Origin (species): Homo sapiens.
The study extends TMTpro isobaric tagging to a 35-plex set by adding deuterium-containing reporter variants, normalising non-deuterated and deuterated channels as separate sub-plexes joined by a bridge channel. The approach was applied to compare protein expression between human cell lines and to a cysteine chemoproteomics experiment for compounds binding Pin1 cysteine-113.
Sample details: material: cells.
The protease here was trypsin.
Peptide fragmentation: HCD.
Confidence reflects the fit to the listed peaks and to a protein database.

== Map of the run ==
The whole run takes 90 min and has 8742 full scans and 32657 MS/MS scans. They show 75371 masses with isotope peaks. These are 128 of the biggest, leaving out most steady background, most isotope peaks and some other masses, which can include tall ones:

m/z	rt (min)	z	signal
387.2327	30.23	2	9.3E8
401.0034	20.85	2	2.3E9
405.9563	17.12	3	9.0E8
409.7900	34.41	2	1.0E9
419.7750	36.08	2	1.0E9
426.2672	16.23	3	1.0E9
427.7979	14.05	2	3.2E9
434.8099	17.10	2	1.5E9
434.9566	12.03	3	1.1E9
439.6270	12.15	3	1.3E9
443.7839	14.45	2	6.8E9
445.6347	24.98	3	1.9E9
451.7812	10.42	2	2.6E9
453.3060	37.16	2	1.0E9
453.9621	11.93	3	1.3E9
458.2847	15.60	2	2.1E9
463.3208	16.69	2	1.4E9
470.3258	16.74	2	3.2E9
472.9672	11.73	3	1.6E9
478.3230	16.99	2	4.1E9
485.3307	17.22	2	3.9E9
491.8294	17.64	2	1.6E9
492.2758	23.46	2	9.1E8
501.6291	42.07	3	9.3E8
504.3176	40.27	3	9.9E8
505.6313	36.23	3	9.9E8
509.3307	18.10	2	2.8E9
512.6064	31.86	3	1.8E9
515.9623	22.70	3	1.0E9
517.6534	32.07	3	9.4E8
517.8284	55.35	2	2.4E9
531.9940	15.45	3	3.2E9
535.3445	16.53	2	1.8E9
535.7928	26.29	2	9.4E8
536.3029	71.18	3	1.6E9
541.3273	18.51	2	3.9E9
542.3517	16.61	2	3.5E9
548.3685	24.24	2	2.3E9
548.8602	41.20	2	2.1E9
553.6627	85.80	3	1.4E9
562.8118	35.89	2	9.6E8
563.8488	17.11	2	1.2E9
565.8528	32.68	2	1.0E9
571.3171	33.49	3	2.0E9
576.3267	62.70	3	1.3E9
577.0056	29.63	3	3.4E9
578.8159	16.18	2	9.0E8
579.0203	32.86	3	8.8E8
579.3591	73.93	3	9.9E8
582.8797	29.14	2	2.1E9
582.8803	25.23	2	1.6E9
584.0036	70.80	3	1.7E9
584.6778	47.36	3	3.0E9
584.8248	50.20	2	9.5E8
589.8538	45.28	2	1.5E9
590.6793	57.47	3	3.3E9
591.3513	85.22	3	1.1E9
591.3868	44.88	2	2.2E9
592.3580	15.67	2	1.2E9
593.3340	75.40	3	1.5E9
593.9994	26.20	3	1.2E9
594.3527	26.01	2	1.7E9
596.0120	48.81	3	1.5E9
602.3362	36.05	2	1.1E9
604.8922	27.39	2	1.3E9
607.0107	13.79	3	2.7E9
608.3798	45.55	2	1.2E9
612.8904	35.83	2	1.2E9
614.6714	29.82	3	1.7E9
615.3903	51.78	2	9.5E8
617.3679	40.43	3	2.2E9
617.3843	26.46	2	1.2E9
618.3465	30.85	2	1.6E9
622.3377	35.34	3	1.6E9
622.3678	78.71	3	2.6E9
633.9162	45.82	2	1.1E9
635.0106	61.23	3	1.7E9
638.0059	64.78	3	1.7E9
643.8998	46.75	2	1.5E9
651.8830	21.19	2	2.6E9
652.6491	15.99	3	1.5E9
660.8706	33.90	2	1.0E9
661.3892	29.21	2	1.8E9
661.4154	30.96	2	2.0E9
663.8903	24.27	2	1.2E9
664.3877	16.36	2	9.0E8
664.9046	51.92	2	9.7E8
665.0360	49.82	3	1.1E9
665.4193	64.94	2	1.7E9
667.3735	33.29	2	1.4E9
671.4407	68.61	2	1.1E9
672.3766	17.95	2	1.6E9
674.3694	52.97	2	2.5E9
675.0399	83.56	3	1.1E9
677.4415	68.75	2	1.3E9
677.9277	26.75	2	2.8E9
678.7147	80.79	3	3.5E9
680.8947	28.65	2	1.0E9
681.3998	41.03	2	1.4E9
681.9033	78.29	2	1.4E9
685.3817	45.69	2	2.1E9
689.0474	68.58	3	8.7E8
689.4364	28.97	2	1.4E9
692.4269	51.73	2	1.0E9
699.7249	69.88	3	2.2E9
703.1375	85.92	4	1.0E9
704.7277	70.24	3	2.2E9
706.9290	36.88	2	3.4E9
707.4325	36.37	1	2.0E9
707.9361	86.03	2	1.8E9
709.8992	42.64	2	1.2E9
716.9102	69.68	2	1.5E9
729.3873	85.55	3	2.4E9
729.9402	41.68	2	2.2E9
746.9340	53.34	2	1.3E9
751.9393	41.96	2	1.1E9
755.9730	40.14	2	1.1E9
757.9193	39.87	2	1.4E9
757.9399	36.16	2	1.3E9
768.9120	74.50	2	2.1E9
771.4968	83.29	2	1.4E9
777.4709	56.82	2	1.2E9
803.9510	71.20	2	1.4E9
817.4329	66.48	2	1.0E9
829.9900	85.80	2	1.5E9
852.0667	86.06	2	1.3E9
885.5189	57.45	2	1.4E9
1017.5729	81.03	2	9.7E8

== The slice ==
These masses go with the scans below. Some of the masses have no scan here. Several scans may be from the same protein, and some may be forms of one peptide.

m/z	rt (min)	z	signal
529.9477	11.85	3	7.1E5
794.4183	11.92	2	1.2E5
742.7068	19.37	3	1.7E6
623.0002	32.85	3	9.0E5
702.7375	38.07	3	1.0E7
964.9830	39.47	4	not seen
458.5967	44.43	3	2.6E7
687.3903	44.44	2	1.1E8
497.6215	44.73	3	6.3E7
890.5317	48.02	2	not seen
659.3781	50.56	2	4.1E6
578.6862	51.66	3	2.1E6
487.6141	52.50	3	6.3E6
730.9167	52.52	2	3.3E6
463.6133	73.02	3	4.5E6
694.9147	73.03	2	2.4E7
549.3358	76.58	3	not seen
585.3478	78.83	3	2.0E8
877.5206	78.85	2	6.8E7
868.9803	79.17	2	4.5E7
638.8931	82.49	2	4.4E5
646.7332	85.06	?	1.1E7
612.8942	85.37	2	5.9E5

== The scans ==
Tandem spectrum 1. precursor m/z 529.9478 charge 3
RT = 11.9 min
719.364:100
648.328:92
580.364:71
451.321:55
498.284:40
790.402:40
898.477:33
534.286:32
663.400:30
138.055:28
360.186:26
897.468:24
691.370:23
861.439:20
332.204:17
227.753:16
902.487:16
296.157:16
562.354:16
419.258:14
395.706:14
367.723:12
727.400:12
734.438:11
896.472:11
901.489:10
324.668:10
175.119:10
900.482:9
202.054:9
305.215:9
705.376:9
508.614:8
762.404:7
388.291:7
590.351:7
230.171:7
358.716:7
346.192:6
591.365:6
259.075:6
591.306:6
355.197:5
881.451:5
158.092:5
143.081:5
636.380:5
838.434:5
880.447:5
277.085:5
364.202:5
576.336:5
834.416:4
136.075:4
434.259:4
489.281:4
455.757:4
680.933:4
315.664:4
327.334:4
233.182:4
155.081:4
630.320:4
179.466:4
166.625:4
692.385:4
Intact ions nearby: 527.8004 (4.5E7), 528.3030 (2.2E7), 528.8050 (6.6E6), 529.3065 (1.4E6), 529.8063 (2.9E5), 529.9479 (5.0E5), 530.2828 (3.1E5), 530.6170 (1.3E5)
Fragment annotation: 451.321: y1 +K(+304.21), 580.364: y2 +E, 727.400: y3 +M(+15.99), 364.202: y3^2, 419.258: b1 +(+304.21)-N, 534.286: b2 +N(+0.98), 591.306: b3 +G, 648.328: b4 +G, 719.364: b5 +A, 790.402: b6 +A, 861.439: b7 +A, 562.354: y2-18, 663.400: y3-64, 332.204: y3-64^2, 355.197: y3-18^2, 734.438: y4-64, 630.320: b4-18, 691.370: a5, 762.404: a6, 508.614: precursor-64^3, 143.081: int(AA), 259.075: int(M(+15.99)E-18), 277.085: int(M(+15.99)E), 305.215: intact tag
Best candidate: (+304.21)-NN(+0.98)GGAAAM(+15.99)EK(+304.21)
Match probability: 98%

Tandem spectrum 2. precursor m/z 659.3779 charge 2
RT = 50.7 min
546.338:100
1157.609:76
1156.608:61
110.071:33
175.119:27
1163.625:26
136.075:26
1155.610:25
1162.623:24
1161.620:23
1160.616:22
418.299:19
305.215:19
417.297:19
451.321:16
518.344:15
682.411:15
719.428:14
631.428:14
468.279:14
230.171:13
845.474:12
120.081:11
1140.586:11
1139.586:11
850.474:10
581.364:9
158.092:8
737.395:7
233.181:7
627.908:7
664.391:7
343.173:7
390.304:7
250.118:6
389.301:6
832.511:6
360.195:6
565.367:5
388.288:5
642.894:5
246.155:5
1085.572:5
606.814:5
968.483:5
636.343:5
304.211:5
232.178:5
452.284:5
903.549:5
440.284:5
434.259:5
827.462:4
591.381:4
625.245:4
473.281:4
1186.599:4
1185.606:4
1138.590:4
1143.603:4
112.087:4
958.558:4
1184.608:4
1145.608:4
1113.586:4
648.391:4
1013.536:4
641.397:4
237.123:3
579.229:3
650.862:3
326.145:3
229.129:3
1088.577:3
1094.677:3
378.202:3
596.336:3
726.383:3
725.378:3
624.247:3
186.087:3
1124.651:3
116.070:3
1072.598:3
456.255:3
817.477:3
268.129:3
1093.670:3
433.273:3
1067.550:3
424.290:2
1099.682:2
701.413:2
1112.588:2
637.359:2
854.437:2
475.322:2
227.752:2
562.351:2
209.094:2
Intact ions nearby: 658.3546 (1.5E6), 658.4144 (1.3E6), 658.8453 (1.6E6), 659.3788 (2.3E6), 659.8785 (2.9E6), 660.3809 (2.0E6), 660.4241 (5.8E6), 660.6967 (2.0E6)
Fragment annotation: 175.119: y1 +R, 246.155: y2 +A, 360.195: y3 +N, 473.281: y4 +L, 636.343: y5 +Y, 737.395: y6 +T, 850.474: y7 +L, 468.279: b1 +(+304.21)-Y, 581.364: b2 +L, 682.411: b3 +T, 845.474: b4 +Y, 958.558: b5 +L, 1072.598: b6 +N, 158.092: y1-17, 229.129: y2-17, 343.173: y3-17, 456.255: y4-17, 664.391: b3-18, 827.462: b4-18, 440.284: a1, 817.477: a4, 650.862: precursor-17^2, 112.087: imm. R-17, 136.075: imm. Y, 305.215: intact tag
Best candidate: (+304.21)-YLTYLNAR
Match probability: 99%

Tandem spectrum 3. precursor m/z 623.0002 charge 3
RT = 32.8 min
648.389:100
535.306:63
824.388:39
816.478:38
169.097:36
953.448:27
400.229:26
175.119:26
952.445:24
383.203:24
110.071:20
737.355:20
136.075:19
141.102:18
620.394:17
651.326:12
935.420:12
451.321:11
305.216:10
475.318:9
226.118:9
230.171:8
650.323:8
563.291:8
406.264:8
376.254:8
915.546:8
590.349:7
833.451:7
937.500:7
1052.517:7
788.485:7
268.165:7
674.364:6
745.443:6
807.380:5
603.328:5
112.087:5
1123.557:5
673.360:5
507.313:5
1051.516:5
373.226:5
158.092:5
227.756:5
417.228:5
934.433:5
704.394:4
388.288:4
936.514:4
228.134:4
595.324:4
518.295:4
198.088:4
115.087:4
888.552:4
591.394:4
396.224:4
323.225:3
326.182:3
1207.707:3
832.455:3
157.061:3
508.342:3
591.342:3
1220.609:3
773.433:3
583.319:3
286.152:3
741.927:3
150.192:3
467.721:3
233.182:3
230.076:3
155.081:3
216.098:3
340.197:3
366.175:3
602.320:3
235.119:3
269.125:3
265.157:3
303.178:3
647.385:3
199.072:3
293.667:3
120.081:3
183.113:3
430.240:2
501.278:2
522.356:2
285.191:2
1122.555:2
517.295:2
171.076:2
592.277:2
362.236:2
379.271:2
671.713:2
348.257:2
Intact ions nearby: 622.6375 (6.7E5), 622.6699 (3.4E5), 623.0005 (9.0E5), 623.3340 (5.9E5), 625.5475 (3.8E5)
Fragment annotation: 175.119: y1 +R, 303.178: y2 +Q, 400.229: y3 +P, 563.291: y4 +Y, 650.323: y5 +S, 737.355: y6 +S, 824.388: y7 +S, 952.445: y8 +Q, 1051.516: y9 +V, 1122.555: y10 +A, 406.264: b1 +(+304.21)-T, 535.306: b2 +E, 648.389: b3 +I, 745.443: b4 +P, 816.478: b5 +A, 915.546: b6 +V, 158.092: y1-17, 286.152: y2-17, 383.203: y3-17, 934.433: y8-18, 935.420: y8-17, 467.721: y8-18^2, 517.295: b2-18, 507.313: a2, 620.394: a3, 788.485: a5, 141.102: int(PA-28), 169.097: int(PA), 198.088: int(QS-18), 216.098: int(QS), 226.118: int(PQ), 228.134: int(VQ), 268.165: int(PAV), 396.224: int(PAVQ), 112.087: imm. R-17, 136.075: imm. Y, 305.216: intact tag, 953.448: y8 iso1
Best candidate: (+304.21)-TEIPAVQSSSYPQR
Match probability: 99%

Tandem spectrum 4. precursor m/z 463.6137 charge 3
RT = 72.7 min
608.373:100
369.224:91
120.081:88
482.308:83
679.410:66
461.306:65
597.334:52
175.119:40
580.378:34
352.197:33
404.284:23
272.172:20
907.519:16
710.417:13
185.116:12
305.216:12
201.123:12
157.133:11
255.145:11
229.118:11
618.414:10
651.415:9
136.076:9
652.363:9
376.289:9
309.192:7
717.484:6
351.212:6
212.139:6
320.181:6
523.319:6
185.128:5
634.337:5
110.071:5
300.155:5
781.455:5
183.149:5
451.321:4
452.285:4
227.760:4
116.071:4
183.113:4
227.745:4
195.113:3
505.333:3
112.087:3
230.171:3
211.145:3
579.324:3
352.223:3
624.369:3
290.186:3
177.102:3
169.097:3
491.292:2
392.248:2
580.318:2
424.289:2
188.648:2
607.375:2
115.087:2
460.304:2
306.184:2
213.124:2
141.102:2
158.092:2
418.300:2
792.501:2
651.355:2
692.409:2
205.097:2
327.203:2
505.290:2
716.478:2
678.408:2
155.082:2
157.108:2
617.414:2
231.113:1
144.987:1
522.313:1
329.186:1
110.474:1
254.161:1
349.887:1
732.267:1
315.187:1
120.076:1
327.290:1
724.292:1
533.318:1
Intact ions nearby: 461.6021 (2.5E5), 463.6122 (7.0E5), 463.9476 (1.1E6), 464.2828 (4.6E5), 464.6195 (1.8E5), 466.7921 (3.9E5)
Fragment annotation: 175.119: y1 +R, 272.172: y2 +P, 369.224: y3 +P, 185.116: y3^2, 482.308: y4 +L, 597.334: y5 +D, 710.417: y6 +L, 781.455: y7 +A, 329.186: y9^3 +GF, 404.284: b1 +(+304.21)-V, 461.306: b2 +G, 608.373: b3 +F, 679.410: b4 +A, 792.501: b5 +L, 907.519: b6 +D, 157.108: y1-18, 158.092: y1-17, 254.161: y2-18, 255.145: y2-17, 351.212: y3-18, 352.197: y3-17, 579.324: y5-18, 692.409: y6-18, 376.289: a1, 580.378: a3, 651.415: a4, 157.133: int(AL-28), 177.102: int(GF-28), 183.149: int(LP-28), 185.128: int(AL), 195.113: int(PP), 201.123: int(LD-28), 205.097: int(GF), 211.145: int(LP), 229.118: int(LD), 300.155: int(ALD), 112.087: imm. R-17, 120.081: imm. F, 305.216: intact tag
Best candidate: (+304.21)-VGFALDLPPR
Match probability: 99%

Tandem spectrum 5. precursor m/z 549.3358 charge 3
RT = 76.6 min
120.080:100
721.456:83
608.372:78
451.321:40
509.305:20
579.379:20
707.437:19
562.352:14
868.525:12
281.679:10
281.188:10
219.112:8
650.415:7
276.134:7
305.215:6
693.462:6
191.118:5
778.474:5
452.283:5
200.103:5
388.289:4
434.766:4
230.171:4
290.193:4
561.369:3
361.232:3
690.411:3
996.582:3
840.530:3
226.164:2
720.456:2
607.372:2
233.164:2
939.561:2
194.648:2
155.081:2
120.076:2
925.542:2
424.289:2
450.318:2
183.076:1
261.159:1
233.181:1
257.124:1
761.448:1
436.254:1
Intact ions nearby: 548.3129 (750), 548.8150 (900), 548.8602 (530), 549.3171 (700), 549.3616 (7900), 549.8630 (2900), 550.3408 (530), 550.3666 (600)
Fragment annotation: 451.321: y1 +K(+304.21), 226.164: y1^2, 579.379: y2 +Q, 290.193: y2^2, 650.415: y3 +A, 707.437: y4 +G, 778.474: y5 +A, 925.542: y6 +F, 452.283: b1 +(+304.21)-F, 509.305: b2 +G, 608.372: b3 +V, 721.456: b4 +I, 868.525: b5 +F, 939.561: b6 +A, 996.582: b7 +G, 561.369: y2-18, 562.352: y2-17, 281.679: y2-17^2, 690.411: y4-17, 761.448: y5-17, 424.289: a1, 693.462: a4, 840.530: a5, 191.118: int(FA-28), 200.103: int(AQ), 219.112: int(FA), 233.164: int(IF-28), 257.124: int(GAQ), 261.159: int(IF), 276.134: int(FAG), 120.080: imm. F, 305.215: intact tag
Best candidate: (+304.21)-FGVIFAGAQK(+304.21)
Match probability: 99%

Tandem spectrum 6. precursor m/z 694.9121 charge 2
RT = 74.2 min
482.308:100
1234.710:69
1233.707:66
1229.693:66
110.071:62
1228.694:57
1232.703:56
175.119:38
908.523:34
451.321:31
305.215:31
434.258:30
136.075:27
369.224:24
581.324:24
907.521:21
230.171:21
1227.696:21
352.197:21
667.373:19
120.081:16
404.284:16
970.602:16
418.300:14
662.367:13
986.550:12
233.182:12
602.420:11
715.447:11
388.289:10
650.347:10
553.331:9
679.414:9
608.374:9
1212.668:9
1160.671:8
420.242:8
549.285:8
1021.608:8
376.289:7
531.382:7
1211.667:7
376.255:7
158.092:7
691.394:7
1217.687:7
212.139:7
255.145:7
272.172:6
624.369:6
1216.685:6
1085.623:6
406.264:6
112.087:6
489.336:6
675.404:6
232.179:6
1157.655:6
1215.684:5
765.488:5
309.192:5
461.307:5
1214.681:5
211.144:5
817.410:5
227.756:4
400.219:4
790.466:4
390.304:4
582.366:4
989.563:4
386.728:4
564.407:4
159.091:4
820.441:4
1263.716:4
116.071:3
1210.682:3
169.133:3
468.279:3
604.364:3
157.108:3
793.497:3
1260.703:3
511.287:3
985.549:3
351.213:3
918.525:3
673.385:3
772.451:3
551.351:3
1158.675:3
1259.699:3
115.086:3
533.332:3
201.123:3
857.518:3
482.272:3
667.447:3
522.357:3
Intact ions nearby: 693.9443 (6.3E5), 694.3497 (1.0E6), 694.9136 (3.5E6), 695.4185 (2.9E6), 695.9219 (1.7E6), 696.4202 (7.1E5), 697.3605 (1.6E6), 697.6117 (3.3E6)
The same neutral mass as scan 4, in a different charge state, but 2 min later. Recurring here: scan 4's b2, b3, b4, b6, y1, y2, y3 and y4.
Fragment annotation: 175.119: y1 +R, 272.172: y2 +P, 369.224: y3 +P, 482.308: y4 +L, 985.549: y9, 404.284: b1 +(+304.21)-V, 461.307: b2 +G, 608.374: b3 +F, 679.414: b4 +A, 907.521: b6 +LD, 157.108: y1-18, 158.092: y1-17, 255.145: y2-17, 351.213: y3-18, 352.197: y3-17, 376.289: a1, 112.087: imm. R-17, 120.081: imm. F, 305.215: intact tag
Best candidate: (+304.21)-VGFALDLPPR
Match probability: 99%

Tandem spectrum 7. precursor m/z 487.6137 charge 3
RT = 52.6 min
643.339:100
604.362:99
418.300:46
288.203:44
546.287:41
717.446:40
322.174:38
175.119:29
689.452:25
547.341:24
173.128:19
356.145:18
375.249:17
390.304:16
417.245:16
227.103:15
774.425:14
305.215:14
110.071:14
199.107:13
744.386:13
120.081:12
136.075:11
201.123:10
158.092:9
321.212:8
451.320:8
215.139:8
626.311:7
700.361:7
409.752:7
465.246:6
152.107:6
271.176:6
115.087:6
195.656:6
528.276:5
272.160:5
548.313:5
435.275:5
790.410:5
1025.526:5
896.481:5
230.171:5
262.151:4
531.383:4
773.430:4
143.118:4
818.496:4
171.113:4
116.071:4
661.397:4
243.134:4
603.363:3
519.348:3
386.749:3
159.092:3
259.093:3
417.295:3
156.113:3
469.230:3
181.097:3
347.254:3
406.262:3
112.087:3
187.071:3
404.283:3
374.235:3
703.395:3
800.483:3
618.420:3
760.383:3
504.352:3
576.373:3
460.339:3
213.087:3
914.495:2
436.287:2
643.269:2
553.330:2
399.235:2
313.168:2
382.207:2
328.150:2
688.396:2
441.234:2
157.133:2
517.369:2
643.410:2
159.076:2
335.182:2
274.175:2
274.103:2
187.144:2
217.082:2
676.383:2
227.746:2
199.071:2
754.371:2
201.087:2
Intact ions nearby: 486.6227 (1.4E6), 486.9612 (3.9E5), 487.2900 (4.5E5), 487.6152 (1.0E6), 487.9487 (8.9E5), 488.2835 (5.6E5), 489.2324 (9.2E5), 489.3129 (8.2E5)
Fragment annotation: 175.119: y1 +R, 288.203: y2 +I, 417.245: y3 +E, 546.287: y4 +E, 643.339: y5 +P, 322.174: y5^2, 744.386: y6 +T, 914.495: y8 +GL, 418.300: b1 +(+304.21)-I, 547.341: b2 +E, 604.362: b3 +G, 717.446: b4 +L, 818.496: b5 +T, 158.092: y1-17, 271.176: y2-17, 399.235: y3-18, 528.276: y4-18, 626.311: y5-17, 313.168: y5-18^2, 896.481: y8-18, 1025.526: y9-18, 800.483: b5-18, 390.304: a1, 519.348: a2, 576.373: a3, 689.452: a4, 143.118: int(GL-28), 159.076: int(EG-28), 171.113: int(GL), 181.097: int(TP-18), 187.071: int(EG), 187.144: int(LT-28), 199.107: int(TP), 215.139: int(LT), 227.103: int(PE), 243.134: int(EI), 259.093: int(EE), 272.160: int(GLT), 328.150: int(TPE), 356.145: int(PEE), 441.234: int(LTPE), 469.230: int(PEEI), 112.087: imm. R-17, 305.215: intact tag
Best candidate: (+304.21)-IEGLTPEEIR
Match probability: 99%

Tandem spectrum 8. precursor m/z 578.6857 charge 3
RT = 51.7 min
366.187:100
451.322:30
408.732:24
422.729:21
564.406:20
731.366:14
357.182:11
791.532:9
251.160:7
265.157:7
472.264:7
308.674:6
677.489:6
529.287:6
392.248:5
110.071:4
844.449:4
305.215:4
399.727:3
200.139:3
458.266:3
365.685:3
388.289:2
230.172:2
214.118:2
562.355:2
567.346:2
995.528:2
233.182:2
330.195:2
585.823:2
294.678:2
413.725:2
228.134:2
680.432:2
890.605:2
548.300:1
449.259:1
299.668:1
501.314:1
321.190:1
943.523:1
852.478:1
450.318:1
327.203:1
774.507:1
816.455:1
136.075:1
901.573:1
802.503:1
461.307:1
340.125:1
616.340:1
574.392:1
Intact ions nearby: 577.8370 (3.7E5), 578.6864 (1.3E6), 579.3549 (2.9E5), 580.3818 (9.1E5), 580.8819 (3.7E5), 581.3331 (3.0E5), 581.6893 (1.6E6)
Fragment annotation: 451.322: y1 +K(+304.21), 564.406: y2 +I, 677.489: y3 +L, 791.532: y4 +N, 890.605: y5 +V, 392.248: b1 +(+304.21)-S, 265.157: b2^2 +H, 616.340: b3 +S, 308.674: b3^2, 731.366: b4 +D, 366.187: b4^2, 844.449: b5 +I, 422.729: b5^2, 943.523: b6 +V, 472.264: b6^2, 529.287: b7^2 +N, 585.823: b8^2 +L, 774.507: y4-17, 299.668: b3-18^2, 357.182: b4-18^2, 413.725: b5-18^2, 501.314: a2, 816.455: a5, 200.139: int(NL-28), 214.118: int(VN), 228.134: int(NL), 327.203: int(IVN), 340.125: int(HSD), 110.071: imm. H, 305.215: intact tag
Best candidate: (+304.21)-SHSDIVNLIK(+304.21)
Match probability: 99%

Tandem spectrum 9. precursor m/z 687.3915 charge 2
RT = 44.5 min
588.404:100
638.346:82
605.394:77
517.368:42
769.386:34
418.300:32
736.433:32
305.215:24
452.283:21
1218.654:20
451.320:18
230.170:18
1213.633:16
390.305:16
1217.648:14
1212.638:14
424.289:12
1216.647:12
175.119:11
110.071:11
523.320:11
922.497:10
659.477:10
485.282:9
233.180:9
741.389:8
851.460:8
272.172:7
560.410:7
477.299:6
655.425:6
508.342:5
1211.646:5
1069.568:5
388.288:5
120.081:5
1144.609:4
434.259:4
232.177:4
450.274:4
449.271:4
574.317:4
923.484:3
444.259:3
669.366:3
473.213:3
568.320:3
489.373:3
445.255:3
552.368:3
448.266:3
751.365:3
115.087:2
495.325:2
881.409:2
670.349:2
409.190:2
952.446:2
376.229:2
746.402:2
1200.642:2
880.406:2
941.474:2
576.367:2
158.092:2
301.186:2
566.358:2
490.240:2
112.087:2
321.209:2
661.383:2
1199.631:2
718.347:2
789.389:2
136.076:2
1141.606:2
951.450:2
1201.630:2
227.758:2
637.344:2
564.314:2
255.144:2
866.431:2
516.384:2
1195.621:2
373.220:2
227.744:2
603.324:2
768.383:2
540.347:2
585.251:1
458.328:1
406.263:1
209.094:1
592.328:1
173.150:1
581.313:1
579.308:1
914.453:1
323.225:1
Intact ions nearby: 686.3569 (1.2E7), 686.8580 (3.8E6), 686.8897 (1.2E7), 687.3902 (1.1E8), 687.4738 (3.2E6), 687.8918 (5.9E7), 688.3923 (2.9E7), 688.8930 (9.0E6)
Fragment annotation: 451.320: y1 +K(+304.21), 508.342: y2 +G, 605.394: y3 +P, 736.433: y4 +M, 851.460: y5 +D, 922.497: y6 +A, 452.283: b1 +(+304.21)-F, 523.320: b2 +A, 638.346: b3 +D, 769.386: b4 +M, 866.431: b5 +P, 424.289: a1, 495.325: a2, 741.389: a4, 120.081: imm. F, 305.215: intact tag
Best candidate: (+304.21)-FADMPGK(+304.21)
Match probability: 99%

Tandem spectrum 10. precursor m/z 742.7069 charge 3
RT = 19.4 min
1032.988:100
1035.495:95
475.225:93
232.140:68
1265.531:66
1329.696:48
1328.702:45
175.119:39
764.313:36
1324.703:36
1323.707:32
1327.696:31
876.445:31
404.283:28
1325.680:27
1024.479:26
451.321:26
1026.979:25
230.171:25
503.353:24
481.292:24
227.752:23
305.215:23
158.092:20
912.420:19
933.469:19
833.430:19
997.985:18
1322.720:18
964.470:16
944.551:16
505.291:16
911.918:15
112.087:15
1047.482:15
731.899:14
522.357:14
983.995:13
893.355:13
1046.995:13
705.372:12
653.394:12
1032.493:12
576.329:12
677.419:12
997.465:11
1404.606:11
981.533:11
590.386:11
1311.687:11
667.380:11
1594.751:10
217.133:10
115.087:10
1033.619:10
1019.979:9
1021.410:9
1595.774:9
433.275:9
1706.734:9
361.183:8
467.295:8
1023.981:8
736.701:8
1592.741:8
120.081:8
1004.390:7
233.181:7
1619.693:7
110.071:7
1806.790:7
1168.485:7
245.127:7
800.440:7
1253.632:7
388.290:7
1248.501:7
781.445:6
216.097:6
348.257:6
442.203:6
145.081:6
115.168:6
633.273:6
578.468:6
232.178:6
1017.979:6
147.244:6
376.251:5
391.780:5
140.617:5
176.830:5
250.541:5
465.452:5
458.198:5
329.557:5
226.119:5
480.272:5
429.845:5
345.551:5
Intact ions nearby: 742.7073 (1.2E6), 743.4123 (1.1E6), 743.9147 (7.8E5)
Fragment annotation: 175.119: y1 +R, 232.140: y2 +G, 361.183: y3 +E, 475.225: y4 +N, 764.313: y7 +SSD, 893.355: y8 +E, 1021.410: y9 +Q, 1168.485: y10 +F, 1265.531: y11 +P, 633.273: y11^2, 911.918: y16^2, 404.283: b1 +(+304.21)-V, 503.353: b2 +V, 590.386: b3 +S, 677.419: b4 +S, 481.292: b6^2 +QR, 667.380: b9^2 +PFQ, 731.899: b10^2 +E, 876.445: b13^2 +SSD, 933.469: b14^2 +N, 997.985: b15^2 +E, 158.092: y1-17, 458.198: y4-17, 1004.390: y9-17, 1248.501: y11-17, 1404.606: y12-17, 1619.693: y14-17, 1706.734: y15-17, 944.551: b6-17, 1017.979: b16-17^2, 736.701: precursor-18^3, 112.087: imm. R-17, 120.081: imm. F, 305.215: intact tag, 912.420: y16^2 iso1
Best candidate: (+304.21)-VVSSQRPFQESSDNEGR
Match probability: 99%
Likely also present: (+304.21)-AEAEQMAK(+304.21) (2+, m/z 743.42): 451.321: y1, 505.291: b2, 522.357: y2, 576.329: b3, 653.394: y3, 705.372: b4, 833.430: b5, 964.470: b6, 981.533: y6

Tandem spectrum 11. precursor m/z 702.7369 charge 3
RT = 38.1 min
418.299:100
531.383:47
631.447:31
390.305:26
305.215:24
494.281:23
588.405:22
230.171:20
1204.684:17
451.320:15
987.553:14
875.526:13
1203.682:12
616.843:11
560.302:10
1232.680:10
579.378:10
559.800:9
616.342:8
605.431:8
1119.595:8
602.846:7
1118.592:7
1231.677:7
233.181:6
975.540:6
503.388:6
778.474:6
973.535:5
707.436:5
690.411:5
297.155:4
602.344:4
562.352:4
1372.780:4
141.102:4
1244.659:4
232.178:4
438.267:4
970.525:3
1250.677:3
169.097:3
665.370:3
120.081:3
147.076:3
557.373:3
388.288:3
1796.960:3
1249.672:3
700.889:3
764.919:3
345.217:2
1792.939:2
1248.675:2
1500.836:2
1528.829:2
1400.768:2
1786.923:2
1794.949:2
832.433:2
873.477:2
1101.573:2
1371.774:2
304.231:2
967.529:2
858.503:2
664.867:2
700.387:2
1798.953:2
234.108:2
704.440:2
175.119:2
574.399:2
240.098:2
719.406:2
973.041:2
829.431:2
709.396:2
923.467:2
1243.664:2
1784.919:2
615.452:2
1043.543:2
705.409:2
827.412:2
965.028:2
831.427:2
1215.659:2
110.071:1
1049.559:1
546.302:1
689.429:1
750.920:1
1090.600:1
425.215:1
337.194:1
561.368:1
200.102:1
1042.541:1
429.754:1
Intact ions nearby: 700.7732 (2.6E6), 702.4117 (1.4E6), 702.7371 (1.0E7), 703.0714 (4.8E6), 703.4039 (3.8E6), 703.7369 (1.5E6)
Fragment annotation: 451.320: y1 +K(+304.21), 579.378: y2 +Q, 707.436: y3 +Q, 778.474: y4 +A, 875.526: y5 +P, 438.267: y5^2, 418.299: b1 +(+304.21)-L, 574.399: b2 +R, 987.553: b7, 494.281: b7^2, 1118.592: b8 +M, 559.800: b8^2, 1231.677: b9 +L, 616.342: b9^2, 664.867: b10^2 +P, 700.387: b11^2 +A, 561.368: y2-18, 562.352: y2-17, 689.429: y3-18, 690.411: y3-17, 858.503: y5-17, 429.754: y5-17^2, 557.373: b2-17, 970.525: b7-17, 1101.573: b8-17, 390.305: a1, 1090.600: a8, 1203.682: a9, 141.102: int(PA-28), 169.097: int(PA), 200.102: int(AQ), 297.155: int(PAQ), 425.215: int(PAQQ), 305.215: intact tag, 560.302: b8^2 iso1, 616.843: b9^2 iso1, 700.889: b11^2 iso1, 1119.595: b8 iso1, 1204.684: a9 iso1, 1232.680: b9 iso1
Best candidate: (+304.21)-LRPGGSDMLPAQQK(+304.21)
Match probability: 99%

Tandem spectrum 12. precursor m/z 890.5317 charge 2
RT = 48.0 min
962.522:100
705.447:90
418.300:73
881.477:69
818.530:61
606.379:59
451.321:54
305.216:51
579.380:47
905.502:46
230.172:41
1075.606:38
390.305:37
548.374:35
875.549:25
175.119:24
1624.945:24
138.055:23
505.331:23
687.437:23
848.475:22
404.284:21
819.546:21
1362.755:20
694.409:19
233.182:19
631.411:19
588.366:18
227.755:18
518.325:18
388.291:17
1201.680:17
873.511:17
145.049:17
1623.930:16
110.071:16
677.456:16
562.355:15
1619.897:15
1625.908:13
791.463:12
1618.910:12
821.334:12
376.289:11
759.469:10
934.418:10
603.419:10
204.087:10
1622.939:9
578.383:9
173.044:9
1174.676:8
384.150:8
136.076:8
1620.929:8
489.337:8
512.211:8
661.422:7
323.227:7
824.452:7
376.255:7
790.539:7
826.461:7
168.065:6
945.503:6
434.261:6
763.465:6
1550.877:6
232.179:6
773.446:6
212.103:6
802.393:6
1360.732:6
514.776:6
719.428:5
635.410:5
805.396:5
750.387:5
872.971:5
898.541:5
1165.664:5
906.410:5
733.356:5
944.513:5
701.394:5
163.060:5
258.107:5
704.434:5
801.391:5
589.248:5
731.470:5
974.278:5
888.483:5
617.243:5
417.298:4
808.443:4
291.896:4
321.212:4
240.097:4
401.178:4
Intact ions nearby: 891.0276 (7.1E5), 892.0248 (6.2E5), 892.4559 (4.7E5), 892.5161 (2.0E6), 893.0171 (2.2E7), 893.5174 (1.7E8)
Fragment annotation: 451.321: y1 +K(+304.21), 579.380: y2 +Q, 694.409: y3 +D, 808.443: y4 +N, 905.502: y5 +P, 962.522: y6 +G, 1075.606: y7 +I, 1174.676: y8 +V, 1362.755: y10 +ST, 418.300: b1 +(+304.21)-I, 505.331: b2 +S, 606.379: b3 +T, 705.447: b4 +V, 818.530: b5 +I, 875.549: b6 +G, 1201.680: b9 +PND, 562.355: y2-17, 888.483: y5-17, 944.513: y6-18, 945.503: y6-17, 588.366: b3-18, 687.437: b4-18, 390.305: a1, 578.383: a3, 677.456: a4, 790.539: a5, 212.103: int(PN), 384.150: int(GPND), 305.216: intact tag
Best candidate: (+304.21)-ISTVIGPNDQK(+304.21)
Match probability: 90%

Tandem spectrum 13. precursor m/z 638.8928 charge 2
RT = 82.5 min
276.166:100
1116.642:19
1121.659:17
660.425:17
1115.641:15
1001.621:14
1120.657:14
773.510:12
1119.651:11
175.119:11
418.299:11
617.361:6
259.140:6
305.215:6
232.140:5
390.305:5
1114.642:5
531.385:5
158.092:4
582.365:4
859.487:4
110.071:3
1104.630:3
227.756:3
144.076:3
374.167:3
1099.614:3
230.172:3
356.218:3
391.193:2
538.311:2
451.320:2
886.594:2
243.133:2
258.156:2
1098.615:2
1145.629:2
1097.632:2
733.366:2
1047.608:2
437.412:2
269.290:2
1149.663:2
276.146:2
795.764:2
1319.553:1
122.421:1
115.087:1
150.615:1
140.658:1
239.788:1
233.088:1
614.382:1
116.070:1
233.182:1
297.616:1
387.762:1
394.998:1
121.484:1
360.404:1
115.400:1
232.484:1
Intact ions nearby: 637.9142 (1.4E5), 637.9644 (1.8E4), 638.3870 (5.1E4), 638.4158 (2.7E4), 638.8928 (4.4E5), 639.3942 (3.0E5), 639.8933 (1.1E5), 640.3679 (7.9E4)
Fragment annotation: 175.119: y1 +R, 276.166: y2 +T, 391.193: y3 +D, 617.361: y5 +LL, 859.487: y7 +LE, 418.299: b1 +(+304.21)-I, 531.385: b2 +L, 660.425: b3 +E, 773.510: b4 +L, 886.594: b5 +L, 1001.621: b6 +D, 158.092: y1-17, 258.156: y2-18, 259.140: y2-17, 374.167: y3-17, 390.305: a1, 243.133: int(LE), 356.218: int(LEL), 305.215: intact tag
Best candidate: (+304.21)-ILELLDTR
Match probability: 75%

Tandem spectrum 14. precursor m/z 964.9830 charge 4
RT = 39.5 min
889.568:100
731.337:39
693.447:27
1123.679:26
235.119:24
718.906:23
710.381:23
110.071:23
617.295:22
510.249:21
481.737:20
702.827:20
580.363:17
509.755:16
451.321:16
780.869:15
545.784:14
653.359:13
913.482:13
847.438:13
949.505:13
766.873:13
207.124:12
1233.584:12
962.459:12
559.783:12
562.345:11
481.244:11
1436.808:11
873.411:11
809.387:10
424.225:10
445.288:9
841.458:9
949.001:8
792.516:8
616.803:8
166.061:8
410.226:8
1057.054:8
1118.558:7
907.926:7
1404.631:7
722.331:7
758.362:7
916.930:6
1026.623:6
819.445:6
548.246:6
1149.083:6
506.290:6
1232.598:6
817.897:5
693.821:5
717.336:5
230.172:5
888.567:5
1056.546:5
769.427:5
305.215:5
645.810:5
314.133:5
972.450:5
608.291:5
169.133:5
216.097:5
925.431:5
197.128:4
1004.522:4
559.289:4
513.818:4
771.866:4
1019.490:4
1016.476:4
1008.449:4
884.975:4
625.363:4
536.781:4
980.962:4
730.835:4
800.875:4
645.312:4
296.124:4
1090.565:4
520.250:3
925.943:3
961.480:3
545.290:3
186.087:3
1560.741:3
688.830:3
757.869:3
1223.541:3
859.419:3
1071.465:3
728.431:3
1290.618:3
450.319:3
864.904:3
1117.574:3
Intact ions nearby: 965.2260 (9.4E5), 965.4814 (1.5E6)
Fragment annotation: 451.321: y1 +K(+304.21), 580.363: y2 +E, 693.447: y3 +L, 792.516: y4 +V, 889.568: y5 +P, 445.288: y5^2, 1026.623: y6 +H, 513.818: y6^2, 1123.679: y7 +P, 562.345: y7^2, 1436.808: y10 +PSE, 718.906: y10^2, 769.427: y11^2 +T, 841.458: y13^2 +GS, 884.975: y14^2 +S, 913.482: y15^2 +G, 949.001: y16^2 +A, 1056.546: y18^2 +SQ, 1149.083: y20^2 +GQ, 506.290: b3 +(+304.21)-GSG, 653.359: b4 +F, 710.381: b5 +G, 847.438: b6 +H, 424.225: b6^2, 962.459: b7 +N(+0.98), 481.737: b7^2, 1019.490: b8 +G, 510.249: b8^2, 1118.558: b9 +V, 559.783: b9^2, 1233.584: b10 +D, 617.295: b10^2, 1290.618: b11 +G, 645.810: b11^2, 702.827: b12^2 +N, 731.337: b13^2 +G, 1560.741: b14 +V, 780.869: b14^2, 809.387: b15^2 +G, 873.411: b16^2 +Q, 916.930: b17^2 +S, 980.962: b18^2 +Q, 1016.476: b19^2 +A, 1004.522: y17-17^2, 608.291: b10-18^2, 693.821: b12-18^2, 722.331: b13-18^2, 771.866: b14-18^2, 800.875: b15-17^2, 864.904: b16-17^2, 907.926: b17-18^2, 972.450: b18-17^2, 625.363: a4, 819.445: a6, 1090.565: a9, 169.133: int(PV-28), 186.087: int(GQ), 197.128: int(PV), 207.124: int(PH-28), 216.097: int(QS), 235.119: int(PH), 296.124: int(PSE-18), 314.133: int(PSE), 548.246: int(PSEPH), 110.071: imm. H, 305.215: intact tag, 949.505: y16^2 iso1, 1057.054: y18^2 iso1
Best candidate: (+304.21)-GSGFGHN(+0.98)GVDGNGVGQSQAGSGSTPSEPHPVLEK(+304.21)
Match probability: 95%

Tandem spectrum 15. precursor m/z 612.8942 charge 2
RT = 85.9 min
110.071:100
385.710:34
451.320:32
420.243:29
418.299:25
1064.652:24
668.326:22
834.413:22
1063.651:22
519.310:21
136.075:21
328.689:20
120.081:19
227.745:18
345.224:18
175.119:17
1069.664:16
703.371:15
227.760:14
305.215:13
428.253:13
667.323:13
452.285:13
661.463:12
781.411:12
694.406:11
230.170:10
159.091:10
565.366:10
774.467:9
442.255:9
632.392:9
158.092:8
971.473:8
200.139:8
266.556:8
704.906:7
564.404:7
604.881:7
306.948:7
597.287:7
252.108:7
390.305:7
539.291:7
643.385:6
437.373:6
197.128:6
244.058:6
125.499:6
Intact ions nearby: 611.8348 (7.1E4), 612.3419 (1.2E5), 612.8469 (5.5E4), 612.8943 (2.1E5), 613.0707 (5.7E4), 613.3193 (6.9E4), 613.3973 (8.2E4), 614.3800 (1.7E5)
Fragment annotation: none made
Best candidate: unknown

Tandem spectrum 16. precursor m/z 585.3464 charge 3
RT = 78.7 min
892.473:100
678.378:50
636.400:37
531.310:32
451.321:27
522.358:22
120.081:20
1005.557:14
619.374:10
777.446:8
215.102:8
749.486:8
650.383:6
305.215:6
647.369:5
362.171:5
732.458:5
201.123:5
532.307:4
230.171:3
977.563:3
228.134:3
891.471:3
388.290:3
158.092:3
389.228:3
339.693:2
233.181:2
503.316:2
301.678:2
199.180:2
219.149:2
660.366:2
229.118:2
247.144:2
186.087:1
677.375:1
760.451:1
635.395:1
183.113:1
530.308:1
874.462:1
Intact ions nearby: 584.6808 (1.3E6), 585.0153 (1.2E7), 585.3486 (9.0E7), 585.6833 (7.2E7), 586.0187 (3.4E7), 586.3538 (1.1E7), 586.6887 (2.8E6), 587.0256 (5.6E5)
Fragment annotation: 451.321: y1 +K(+304.21), 522.358: y2 +A, 636.400: y3 +N, 749.486: y4 +I, 531.310: b2 +(+304.21)-PE, 678.378: b3 +F, 777.446: b4 +V, 892.473: b5 +D, 1005.557: b6 +I, 619.374: y3-17, 732.458: y4-17, 660.366: b3-18, 874.462: b5-18, 503.316: a2, 650.383: a3, 977.563: a6, 158.092: int(NA-28), 186.087: int(NA), 201.123: int(DI-28), 215.102: int(VD), 219.149: int(FV-28), 228.134: int(IN), 229.118: int(DI), 247.144: int(FV), 362.171: int(FVD), 120.081: imm. F, 305.215: intact tag
Best candidate: (+304.21)-PEFVDIINAK(+304.21)
Match probability: 90%

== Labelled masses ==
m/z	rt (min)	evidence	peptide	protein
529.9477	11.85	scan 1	(+304.21)-NN(+0.98)GGAAAM(+15.99)EK(+304.21)	PSAT1
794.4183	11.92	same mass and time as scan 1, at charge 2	(+304.21)-NN(+0.98)GGAAAM(+15.99)EK(+304.21)	PSAT1
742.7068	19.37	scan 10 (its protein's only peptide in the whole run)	(+304.21)-VVSSQRPFQESSDNEGR	MARCHF7 (rests on one peptide)
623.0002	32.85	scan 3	(+304.21)-TEIPAVQSSSYPQR	ALMS1
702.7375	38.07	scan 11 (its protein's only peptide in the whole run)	(+304.21)-LRPGGSDMLPAQQK(+304.21)	BCL9 (rests on one peptide)
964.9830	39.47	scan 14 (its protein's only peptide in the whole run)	(+304.21)-GSGFGHN(+0.98)GVDGNGVGQSQAGSGSTPSEPHPVLEK(+304.21)	YTHDF2 (rests on one peptide)
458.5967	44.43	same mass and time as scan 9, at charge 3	(+304.21)-FADMPGK(+304.21)	WBP11
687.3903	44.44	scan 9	(+304.21)-FADMPGK(+304.21)	WBP11
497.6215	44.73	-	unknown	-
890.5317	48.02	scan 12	(+304.21)-ISTVIGPNDQK(+304.21)	ALMS1
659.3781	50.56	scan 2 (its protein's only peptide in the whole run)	(+304.21)-YLTYLNAR	SLC44A2 (rests on one peptide)
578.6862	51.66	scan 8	(+304.21)-SHSDIVNLIK(+304.21)	MAGI1
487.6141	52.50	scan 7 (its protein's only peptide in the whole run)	(+304.21)-IEGLTPEEIR	KATNA1 (rests on one peptide)
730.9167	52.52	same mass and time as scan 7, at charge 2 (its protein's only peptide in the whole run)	(+304.21)-IEGLTPEEIR	KATNA1 (rests on one peptide)
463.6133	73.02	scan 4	(+304.21)-VGFALDLPPR	WBP11
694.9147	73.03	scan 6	(+304.21)-VGFALDLPPR	WBP11
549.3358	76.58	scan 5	(+304.21)-FGVIFAGAQK(+304.21)	PSAT1
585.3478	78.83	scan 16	(+304.21)-PEFVDIINAK(+304.21)	TPI1
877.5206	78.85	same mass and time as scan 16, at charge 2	(+304.21)-PEFVDIINAK(+304.21)	TPI1
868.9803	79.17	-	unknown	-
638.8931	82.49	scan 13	(+304.21)-ILELLDTR (uncertain)	-
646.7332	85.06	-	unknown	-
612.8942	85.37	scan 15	unknown	-

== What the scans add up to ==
- Scans 1 and 5: 2 peptides of Phosphoserine aminotransferase (PSAT1, Q9Y617). These scans cover residues 191-200 and 260-269 of its 370 residues.
- Scans 3 and 12: 2 peptides of Centrosome-associated protein ALMS1 (ALMS1, Q8TCU4). These scans cover residues 1040-1053 and 2027-2037 of its 4168 residues.
- Scans 4, 6 and 9: 2 peptides of WW domain-binding protein 11 (WBP11, Q9Y2W2). These scans cover residues 219-228 and 310-316 of its 641 residues.